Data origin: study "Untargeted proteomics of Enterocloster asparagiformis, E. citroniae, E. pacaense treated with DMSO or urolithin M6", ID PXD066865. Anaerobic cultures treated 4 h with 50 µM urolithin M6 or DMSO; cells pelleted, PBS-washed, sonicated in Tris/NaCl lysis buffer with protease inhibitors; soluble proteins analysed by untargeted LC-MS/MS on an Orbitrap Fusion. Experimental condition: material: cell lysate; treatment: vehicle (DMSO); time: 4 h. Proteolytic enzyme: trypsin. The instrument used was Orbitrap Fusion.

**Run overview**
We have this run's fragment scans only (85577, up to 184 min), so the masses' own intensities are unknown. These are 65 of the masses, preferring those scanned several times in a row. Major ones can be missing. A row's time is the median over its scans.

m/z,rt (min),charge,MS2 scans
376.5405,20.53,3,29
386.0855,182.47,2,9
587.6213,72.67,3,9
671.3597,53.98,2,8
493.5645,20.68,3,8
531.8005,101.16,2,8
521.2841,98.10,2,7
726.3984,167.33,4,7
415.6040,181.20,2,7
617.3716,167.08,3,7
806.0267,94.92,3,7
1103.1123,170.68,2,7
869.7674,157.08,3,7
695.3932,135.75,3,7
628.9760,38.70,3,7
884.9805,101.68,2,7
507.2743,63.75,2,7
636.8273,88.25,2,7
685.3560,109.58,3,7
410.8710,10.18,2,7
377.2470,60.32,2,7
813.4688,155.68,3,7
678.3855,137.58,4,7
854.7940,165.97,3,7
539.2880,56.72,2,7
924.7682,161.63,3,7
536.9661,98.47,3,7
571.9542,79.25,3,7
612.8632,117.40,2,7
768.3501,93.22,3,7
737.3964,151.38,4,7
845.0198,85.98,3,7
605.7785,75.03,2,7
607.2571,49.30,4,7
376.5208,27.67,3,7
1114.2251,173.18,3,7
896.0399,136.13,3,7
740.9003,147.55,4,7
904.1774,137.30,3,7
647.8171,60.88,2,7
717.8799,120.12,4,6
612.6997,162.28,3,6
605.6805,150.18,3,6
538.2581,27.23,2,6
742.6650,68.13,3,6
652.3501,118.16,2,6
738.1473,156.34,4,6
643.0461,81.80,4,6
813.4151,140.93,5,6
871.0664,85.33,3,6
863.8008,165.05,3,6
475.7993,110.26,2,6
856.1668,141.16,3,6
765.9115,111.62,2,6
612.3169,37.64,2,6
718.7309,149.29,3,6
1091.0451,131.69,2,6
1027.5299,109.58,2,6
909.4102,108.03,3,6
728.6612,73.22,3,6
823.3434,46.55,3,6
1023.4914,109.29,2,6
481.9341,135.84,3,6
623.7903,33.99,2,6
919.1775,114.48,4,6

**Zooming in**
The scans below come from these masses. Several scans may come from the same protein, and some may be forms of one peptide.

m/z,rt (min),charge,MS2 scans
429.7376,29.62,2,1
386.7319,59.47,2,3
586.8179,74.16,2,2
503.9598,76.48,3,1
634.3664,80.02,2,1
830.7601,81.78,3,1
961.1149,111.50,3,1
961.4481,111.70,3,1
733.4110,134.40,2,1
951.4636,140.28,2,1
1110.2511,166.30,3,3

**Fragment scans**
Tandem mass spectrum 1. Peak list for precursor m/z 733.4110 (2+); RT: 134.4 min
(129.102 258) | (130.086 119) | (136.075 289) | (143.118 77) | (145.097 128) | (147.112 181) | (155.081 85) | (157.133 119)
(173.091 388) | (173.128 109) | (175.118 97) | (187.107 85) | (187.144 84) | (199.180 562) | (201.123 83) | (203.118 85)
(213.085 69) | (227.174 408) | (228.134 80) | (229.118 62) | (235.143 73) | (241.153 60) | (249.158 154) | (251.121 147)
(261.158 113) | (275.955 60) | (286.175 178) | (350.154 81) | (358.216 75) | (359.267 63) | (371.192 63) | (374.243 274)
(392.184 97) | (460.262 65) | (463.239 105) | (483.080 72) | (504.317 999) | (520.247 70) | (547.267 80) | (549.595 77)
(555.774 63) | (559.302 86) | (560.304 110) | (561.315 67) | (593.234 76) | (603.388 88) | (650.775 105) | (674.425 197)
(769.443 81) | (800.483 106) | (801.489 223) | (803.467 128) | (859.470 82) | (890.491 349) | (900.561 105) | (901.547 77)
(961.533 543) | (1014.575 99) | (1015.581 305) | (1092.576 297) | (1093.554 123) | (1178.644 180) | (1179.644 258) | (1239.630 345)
Top candidate: ILFMASEAVPFIK (99%)
From: Glycogen synthase (glgA, C0CY81, [Clostridium] asparagiforme)
Peak identities: y4 (504.317); a2 (199.180); y9 (961.533); b2 (227.174); y8 (890.491); y11 (1239.630); y10 (1092.576); b3 (374.243); y1-H2O (129.102); y6 (674.425); y1 (147.112); y7 (803.467); y1-NH3 (130.086); internal LF (261.158); internal LFMA (463.239); y5 (603.388); internal FMA (350.154)

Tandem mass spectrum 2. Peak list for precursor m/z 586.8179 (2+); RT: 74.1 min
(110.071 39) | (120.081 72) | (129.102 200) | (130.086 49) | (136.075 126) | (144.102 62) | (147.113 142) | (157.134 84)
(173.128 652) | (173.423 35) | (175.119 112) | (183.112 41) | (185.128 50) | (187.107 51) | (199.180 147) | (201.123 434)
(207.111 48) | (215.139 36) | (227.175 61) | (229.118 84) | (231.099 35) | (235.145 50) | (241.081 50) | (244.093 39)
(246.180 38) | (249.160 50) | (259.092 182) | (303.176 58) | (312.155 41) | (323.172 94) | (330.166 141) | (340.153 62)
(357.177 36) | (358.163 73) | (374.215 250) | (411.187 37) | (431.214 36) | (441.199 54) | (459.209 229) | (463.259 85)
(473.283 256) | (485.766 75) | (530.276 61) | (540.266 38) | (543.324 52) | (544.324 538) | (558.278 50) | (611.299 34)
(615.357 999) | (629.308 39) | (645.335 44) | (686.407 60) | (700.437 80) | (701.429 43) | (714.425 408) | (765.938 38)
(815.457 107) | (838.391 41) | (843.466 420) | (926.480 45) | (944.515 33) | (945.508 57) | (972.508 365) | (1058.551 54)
Top candidate: SLEEVAAVAQR (99%)
From: Glycerol kinase (GPL26_23325, A0A3E2VFG4, Enterocloster citroniae)
Peak identities: y6 (615.357); a2 (173.128); y5 (544.324); b2 (201.123); y8 (843.466); y7 (714.425); y9 (972.508); y4 (473.283); y3 (374.215); b4 (459.209); internal EE (259.092); b3 (330.166); y1 (175.119); internal EEV (358.163); y2 (303.176); b4-H2O (441.199); b5 (558.278); internal EE-H2O (241.081); b2-H2O (183.112); b3-H2O (312.155); b6 (629.308); b5-H2O (540.266); a4 (431.214); internal EE-CO (231.099); b6-H2O (611.299)
Probably co-isolated: LDQDGVGQLVK, 2+, precursor 586.32. Ions: y1 (147.113); b2 (229.118); y2 (246.180); b3 (357.177); y7 (700.437); y8 (815.457); y10 (1058.551)

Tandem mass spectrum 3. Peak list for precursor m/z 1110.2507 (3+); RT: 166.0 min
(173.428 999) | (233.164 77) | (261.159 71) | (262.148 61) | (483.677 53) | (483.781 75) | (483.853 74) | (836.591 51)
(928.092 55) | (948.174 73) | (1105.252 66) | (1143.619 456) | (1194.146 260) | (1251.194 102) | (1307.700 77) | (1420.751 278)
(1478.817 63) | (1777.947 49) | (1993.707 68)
Top candidate: FINNPENLTPELLEGFVLANKDLVSLGESR (60%); alternatively other (40%)
From: Glycerol kinase (GPL26_23325, A0A3E2VFG4, Enterocloster citroniae), if the peptide is right
Peak identities: y21++ (1143.619); y26++ (1420.751); y22++ (1194.146); a2 (233.164); y24++ (1307.700); b2 (261.159); y2 (262.148)

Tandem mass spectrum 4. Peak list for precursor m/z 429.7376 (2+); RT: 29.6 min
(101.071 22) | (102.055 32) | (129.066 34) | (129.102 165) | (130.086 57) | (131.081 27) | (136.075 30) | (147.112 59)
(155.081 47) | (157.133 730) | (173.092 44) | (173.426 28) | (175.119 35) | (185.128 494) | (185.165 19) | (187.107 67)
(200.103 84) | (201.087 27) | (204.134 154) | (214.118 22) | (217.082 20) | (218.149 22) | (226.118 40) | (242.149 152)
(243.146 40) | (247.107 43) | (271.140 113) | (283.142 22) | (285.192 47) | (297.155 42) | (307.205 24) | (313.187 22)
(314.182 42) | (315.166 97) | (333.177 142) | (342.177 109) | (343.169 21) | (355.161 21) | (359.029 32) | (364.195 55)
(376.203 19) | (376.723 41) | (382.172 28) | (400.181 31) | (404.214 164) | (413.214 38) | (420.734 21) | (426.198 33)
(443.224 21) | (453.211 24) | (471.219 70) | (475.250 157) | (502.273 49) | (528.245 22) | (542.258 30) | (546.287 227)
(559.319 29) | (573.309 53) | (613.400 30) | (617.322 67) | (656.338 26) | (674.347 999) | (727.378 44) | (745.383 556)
Top candidate: IAGAAAAEGK (99%)
From: Glycerol kinase (GPL26_23325, A0A3E2VFG4, Enterocloster citroniae)
Peak identities: y8 (674.347); a2 (157.133); y9 (745.383); b2 (185.128); y6 (546.287); y1-H2O (129.102); y4 (404.214); y5 (475.250); y2 (204.134); b3 (242.149); y3 (333.177); internal AGAA (271.140); y3-H2O (315.166); internal AGA (200.103); y7 (617.322); y2-NH3 (187.107); y1 (147.112); y1-NH3 (130.086); a4 (285.192); internal AE-CO (173.092); y9-H2O (727.378); internal AG (129.066); imm E (102.055); internal AE (201.087); y8-H2O (656.338); b4 (313.187); internal AAA (214.118); internal AG-CO (101.071); parent-H2O++ (420.734)

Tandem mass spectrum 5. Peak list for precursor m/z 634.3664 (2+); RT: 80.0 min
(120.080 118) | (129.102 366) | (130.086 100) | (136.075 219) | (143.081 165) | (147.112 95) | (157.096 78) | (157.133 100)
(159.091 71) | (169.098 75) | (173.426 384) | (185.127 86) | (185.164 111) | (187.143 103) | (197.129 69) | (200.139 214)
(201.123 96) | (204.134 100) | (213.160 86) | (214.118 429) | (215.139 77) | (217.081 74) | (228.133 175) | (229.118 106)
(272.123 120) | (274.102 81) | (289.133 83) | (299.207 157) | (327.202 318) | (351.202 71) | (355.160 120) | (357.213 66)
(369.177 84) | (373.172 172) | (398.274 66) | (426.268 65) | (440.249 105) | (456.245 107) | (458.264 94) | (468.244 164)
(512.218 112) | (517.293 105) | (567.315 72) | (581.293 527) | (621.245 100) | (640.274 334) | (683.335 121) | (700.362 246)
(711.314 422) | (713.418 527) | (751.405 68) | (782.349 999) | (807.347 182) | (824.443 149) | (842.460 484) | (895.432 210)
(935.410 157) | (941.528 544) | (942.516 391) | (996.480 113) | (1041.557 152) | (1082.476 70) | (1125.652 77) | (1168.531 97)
Top candidate: AAALVEPVAAEVK (99%)
From: Molybdopterin binding domain protein (CLOSTASPAR_02818, C0D0N1, [Clostridium] asparagiforme)
Peak identities: y9 (941.528); y7 (713.418); y8 (842.460); b3 (214.118); y1-H2O (129.102); b4 (327.202); b2 (143.081); internal PVAAE (468.244); a4 (299.207); y8-H2O (824.443); internal AAE (272.123); y5 (517.293); y1-NH3 (130.086); y1 (147.112); y11 (1125.652); internal PVAAEV (567.315); a5 (398.274); y7++ (357.213); b5 (426.268)

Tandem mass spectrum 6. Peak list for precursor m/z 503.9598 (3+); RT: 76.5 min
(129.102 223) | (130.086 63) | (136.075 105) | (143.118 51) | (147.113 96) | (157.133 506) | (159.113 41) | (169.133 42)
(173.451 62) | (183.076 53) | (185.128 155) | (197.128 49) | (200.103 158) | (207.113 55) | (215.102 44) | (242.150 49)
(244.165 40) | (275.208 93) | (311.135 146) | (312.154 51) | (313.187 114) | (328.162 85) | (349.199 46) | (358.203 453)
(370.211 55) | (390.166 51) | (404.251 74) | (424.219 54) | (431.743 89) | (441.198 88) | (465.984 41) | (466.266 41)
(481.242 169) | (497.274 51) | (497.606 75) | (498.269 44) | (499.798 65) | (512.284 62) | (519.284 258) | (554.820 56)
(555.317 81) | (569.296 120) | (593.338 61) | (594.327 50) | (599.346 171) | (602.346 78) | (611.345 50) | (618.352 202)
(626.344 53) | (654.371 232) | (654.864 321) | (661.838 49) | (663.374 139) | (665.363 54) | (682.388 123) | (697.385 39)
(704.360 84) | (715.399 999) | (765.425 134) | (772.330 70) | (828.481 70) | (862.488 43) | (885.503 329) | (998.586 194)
Top candidate: ALQAQLGLPVDEKK (99%)
From: Glycogen synthase (glgA, C0CY81, [Clostridium] asparagiforme)
Peak identities: y6 (715.399); a2 (157.133); y6++ (358.203); y8 (885.503); y12-NH3++ (654.864); y12-H2O++ (654.371); y1-H2O (129.102); y5 (618.352); y9 (998.586); y11++ (599.346); internal QA (200.103); b2 (185.128); y12++ (663.374); b7 (682.388); internal PVDEK (569.296); b3 (313.187); y1 (147.113); y2 (275.208); internal PVDE (441.198); internal QAQ (328.162); y10-NH3++ (555.317); y3 (404.251); y7 (828.481); y9++ (499.798); y1-NH3 (130.086); b5 (512.284); y10-H2O++ (554.820); internal AQLG (370.211); b7-NH3 (665.363); internal PVD (312.154); internal PV (197.128); internal LQ (242.150); y6-H2O++ (349.199); internal VD (215.102); internal PV-CO (169.133); y6-H2O (697.385)

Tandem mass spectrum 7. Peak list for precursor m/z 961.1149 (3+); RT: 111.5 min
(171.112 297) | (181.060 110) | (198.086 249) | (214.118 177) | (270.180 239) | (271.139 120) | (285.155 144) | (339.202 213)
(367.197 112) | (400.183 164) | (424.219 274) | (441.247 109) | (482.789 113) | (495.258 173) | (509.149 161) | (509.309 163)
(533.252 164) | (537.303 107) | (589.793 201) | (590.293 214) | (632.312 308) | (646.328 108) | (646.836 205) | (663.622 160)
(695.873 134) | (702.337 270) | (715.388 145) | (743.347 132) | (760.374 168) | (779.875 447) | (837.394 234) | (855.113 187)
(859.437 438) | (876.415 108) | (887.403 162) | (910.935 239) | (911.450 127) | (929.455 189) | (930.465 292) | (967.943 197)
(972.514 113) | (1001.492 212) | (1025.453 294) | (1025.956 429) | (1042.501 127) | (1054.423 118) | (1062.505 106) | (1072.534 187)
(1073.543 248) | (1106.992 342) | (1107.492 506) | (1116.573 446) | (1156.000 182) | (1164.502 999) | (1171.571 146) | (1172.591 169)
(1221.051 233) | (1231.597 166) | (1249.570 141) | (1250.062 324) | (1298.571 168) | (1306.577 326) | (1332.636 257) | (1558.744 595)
Top candidate: GIVNGIDYDDFNPETDGSIVQHYNAK (99%)
From: Glycogen synthase (glgA, C0CY81, [Clostridium] asparagiforme)
Peak identities: y20++ (1164.502); y14 (1558.744); y19++ 13C (1107.492); y14++ (779.875); y10 (1116.573); y7 (859.437); y18++ 13C (1025.956); y19++ (1106.992); y23++ (1306.577); y22++ 13C (1250.062); y5 (632.312); b2 (171.112); y18++ (1025.453); b5-NH3 (424.219); y12 (1332.636); b3 (270.180); y21++ (1221.051); y17++ (967.943); y20-NH3++ (1156.000); internal VN (214.118); y4 (495.258); y6 (760.374); y11 (1231.597); internal NGID (400.183); internal DYDD (509.149); internal NGI (285.155); y22++ (1249.570); y6-NH3 (743.347); internal VNG (271.139); y8 (972.514); b4-NH3 (367.197); b5 (441.247); b6-NH3 (537.303)

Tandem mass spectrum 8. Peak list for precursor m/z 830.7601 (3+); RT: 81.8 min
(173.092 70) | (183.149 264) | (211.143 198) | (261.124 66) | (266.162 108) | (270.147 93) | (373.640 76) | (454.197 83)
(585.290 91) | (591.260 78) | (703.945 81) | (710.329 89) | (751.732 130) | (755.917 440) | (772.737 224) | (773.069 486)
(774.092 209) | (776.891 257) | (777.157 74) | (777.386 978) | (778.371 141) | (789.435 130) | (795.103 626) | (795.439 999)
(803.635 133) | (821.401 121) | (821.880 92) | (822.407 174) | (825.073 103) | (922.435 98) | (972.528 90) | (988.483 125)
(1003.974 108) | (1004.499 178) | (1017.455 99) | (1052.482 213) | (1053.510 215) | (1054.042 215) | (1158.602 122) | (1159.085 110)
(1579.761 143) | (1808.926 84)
Top candidate: unknown

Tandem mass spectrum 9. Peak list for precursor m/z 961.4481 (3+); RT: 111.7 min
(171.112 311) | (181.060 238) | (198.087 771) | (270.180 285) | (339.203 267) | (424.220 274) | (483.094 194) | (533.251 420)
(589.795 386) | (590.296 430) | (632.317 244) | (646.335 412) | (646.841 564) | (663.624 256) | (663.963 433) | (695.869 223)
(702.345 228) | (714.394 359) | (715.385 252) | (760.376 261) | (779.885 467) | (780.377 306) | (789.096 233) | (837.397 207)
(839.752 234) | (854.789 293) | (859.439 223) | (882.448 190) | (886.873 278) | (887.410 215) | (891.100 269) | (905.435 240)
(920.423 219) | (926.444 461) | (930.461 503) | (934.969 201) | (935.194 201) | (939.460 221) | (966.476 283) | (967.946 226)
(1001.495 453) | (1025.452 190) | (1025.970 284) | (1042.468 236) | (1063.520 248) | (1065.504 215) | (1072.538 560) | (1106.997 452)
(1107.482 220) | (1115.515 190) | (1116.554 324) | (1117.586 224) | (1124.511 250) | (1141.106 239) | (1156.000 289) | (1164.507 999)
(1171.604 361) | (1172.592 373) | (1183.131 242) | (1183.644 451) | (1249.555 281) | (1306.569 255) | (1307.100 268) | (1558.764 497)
Top candidate: GIVNGIDYDDFNPETDGSIVQHYNAK via the M+1 peak (90%)
From: Glycogen synthase (glgA, C0CY81, [Clostridium] asparagiforme)
Peak identities: y20++ (1164.507); y14 (1558.764); y14++ (779.885); y19++ (1106.997); b2 (171.112); y20-NH3++ (1156.000); b3 (270.180); y22++ (1249.555); b5-NH3 (424.220); y6 (760.376); y23++ (1306.569); y5 (632.317); y17++ (967.946); y7 (859.439); y18++ (1025.452)

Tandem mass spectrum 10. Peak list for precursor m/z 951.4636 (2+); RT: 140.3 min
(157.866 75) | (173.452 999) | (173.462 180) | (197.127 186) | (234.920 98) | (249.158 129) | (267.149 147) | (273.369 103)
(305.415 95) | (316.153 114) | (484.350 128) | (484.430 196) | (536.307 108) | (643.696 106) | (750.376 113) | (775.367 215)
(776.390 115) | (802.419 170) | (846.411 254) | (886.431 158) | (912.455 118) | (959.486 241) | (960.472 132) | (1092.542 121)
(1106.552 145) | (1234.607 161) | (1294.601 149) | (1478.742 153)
Top candidate: FFEPFQFIAGDGGSINR (90%)
From: Suppressor of fused-like domain-containing protein (CLOSTASPAR_02073, C0CYJ7, [Clostridium] asparagiforme)
Peak identities: y9 (846.411); y10 (959.486); y8 (775.367); y12 (1234.607); y14 (1478.742); a2 (267.149); y11 (1106.552)

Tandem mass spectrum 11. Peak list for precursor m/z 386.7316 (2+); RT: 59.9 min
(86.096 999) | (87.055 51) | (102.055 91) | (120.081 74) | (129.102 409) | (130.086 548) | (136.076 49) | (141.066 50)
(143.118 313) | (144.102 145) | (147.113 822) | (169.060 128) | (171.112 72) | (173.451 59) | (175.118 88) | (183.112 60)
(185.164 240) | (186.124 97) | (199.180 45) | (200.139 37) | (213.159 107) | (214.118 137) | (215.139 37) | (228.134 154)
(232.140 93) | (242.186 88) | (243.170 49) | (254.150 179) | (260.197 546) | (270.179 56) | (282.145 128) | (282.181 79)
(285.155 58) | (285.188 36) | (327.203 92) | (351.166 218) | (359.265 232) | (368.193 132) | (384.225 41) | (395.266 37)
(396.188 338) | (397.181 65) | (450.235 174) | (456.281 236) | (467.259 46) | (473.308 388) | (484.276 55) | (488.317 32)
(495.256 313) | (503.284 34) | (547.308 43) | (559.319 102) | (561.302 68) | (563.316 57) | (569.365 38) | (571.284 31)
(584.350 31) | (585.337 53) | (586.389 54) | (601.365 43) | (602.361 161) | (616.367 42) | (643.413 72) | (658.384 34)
Top candidate: EGLNVIK (98%)
From: Glycerol kinase (GPL26_23325, A0A3E2VFG4, Enterocloster citroniae)
Peak identities: imm L/I (86.096); y1 (147.113); y1-NH3 (130.086); y2 (260.197); y1-H2O (129.102); y4 (473.308); b4-H2O (396.188); internal GL-CO (143.118); b5-H2O (495.256); internal VI-CO (185.164); y4-NH3 (456.281); y3 (359.265); internal LN (228.134); internal NV (214.118); b3-H2O (282.145); b2-H2O (169.060); internal VI (213.159); internal NV-CO (186.124); internal LNV (327.203); a1 (102.055); y2-H2O (242.186); internal GL (171.112); y6 (643.413); internal GLN (285.155); y5 (586.389); imm N (87.055); y2-NH3 (243.170); internal GLNV (384.225); y5-NH3 (569.365); internal LN-CO (200.139); y5-NH3++ (285.188)

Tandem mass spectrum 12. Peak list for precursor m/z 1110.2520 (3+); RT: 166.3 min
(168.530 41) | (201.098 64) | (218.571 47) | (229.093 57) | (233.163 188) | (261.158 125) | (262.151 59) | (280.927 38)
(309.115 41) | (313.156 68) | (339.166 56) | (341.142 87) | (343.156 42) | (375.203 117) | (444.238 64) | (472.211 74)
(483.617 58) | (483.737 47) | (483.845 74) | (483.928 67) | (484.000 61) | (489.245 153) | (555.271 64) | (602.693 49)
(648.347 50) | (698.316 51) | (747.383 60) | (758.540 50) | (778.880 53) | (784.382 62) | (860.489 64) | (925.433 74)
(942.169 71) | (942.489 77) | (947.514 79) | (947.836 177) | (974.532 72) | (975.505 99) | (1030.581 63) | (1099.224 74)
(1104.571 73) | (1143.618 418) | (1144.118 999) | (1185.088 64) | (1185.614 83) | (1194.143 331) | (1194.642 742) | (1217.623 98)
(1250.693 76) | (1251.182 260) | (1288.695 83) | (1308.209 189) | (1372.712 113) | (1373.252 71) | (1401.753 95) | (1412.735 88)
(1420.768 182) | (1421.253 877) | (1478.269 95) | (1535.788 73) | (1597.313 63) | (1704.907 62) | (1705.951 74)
Top candidate: FINNPENLTPELLEGFVLANKDLVSLGESR (90%)
From: Glycerol kinase (GPL26_23325, A0A3E2VFG4, Enterocloster citroniae)
Peak identities: y21++ 13C (1144.118); y22++ 13C (1194.642); y21++ (1143.618); y22++ (1194.143); a2 (233.163); y26++ (1420.768); b4 (489.245); b2 (261.158); b3 (375.203); y9 (975.505); y13 (1401.753); y12 (1288.695); y22-NH3++ (1185.614); y23++ (1250.693); b4-NH3 (472.211); b8-NH3 (925.433); parent-NH3+++ (1104.571); y8 (860.489); y19++ (1030.581); y16 (1704.907); y2 (262.151); b6-NH3 (698.316)

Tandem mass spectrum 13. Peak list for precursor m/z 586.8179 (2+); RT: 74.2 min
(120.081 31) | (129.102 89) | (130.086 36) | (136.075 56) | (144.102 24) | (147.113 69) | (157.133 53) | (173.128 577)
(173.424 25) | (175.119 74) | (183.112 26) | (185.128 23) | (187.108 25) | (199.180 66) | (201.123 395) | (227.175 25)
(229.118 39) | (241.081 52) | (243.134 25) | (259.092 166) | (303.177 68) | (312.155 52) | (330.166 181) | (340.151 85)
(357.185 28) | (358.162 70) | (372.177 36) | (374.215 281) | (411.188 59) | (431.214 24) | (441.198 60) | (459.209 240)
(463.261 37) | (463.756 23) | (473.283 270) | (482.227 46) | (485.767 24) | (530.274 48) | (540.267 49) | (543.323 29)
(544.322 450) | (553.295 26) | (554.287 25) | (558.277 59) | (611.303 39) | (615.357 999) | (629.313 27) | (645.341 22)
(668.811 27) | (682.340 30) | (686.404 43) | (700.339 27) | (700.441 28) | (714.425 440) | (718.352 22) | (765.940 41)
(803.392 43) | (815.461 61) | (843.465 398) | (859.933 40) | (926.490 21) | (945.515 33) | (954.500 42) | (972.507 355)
The same precursor as scan 2 and at about the same time. Shared peaks include that scan's y2, y3, y4, y5, y6, y7, y8 and y9.
Top candidate: SLEEVAAVAQR (99%)
From: Glycerol kinase (GPL26_23325, A0A3E2VFG4, Enterocloster citroniae)
Peak identities: y6 (615.357); a2 (173.128); y5 (544.322); y7 (714.425); y8 (843.465); b2 (201.123); y9 (972.507); y3 (374.215); y4 (473.283); b4 (459.209); b3 (330.166); internal EE (259.092); internal EEV-H2O (340.151); y1 (175.119); internal EEV (358.162); y2 (303.177); b4-H2O (441.198); b5 (558.277); internal EE-H2O (241.081); b3-H2O (312.155); b5-H2O (540.267); y9-H2O (954.500); internal EV (229.118); b6-H2O (611.303); internal LEE (372.177); b7-H2O (682.340); y3-NH3 (357.185); b6 (629.313); b2-H2O (183.112); internal LE (243.134); a4 (431.214)

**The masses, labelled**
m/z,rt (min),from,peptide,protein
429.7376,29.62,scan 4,IAGAAAAEGK,Glycerol kinase (A0A3E2VFG4)
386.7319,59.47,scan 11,EGLNVIK,Glycerol kinase (A0A3E2VFG4)
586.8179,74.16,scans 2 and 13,SLEEVAAVAQR,Glycerol kinase (A0A3E2VFG4)
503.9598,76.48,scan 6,ALQAQLGLPVDEKK,glgA
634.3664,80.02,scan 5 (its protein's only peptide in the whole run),AAALVEPVAAEVK,Molybdopterin binding domain protein (C0D0N1) (rests on one peptide)
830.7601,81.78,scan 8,no label,-
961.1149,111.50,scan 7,GIVNGIDYDDFNPETDGSIVQHYNAK,glgA
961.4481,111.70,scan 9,GIVNGIDYDDFNPETDGSIVQHYNAK via the M+1 peak,glgA
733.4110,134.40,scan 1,ILFMASEAVPFIK,glgA
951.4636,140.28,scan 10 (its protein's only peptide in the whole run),FFEPFQFIAGDGGSINR,Suppressor of fused-like domain-containing protein (C0CYJ7) (rests on one peptide)
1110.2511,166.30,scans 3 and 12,FINNPENLTPELLEGFVLANKDLVSLGESR,Glycerol kinase (A0A3E2VFG4)

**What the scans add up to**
- Scans 1, 6, 7 and 9: 3 peptides of Glycogen synthase (glgA, C0CY81, [Clostridium] asparagiforme). These scans cover residues 4-16, 246-271 and 283-296 of its 480 residues.
- Scans 2, 4, 11, 12 and 13: 4 peptides of Glycerol kinase (GPL26_23325, A0A3E2VFG4, Enterocloster citroniae). These scans cover residues 6-35, 125-131 and 161-181 of its 332 residues. Scan 3 may belong here too.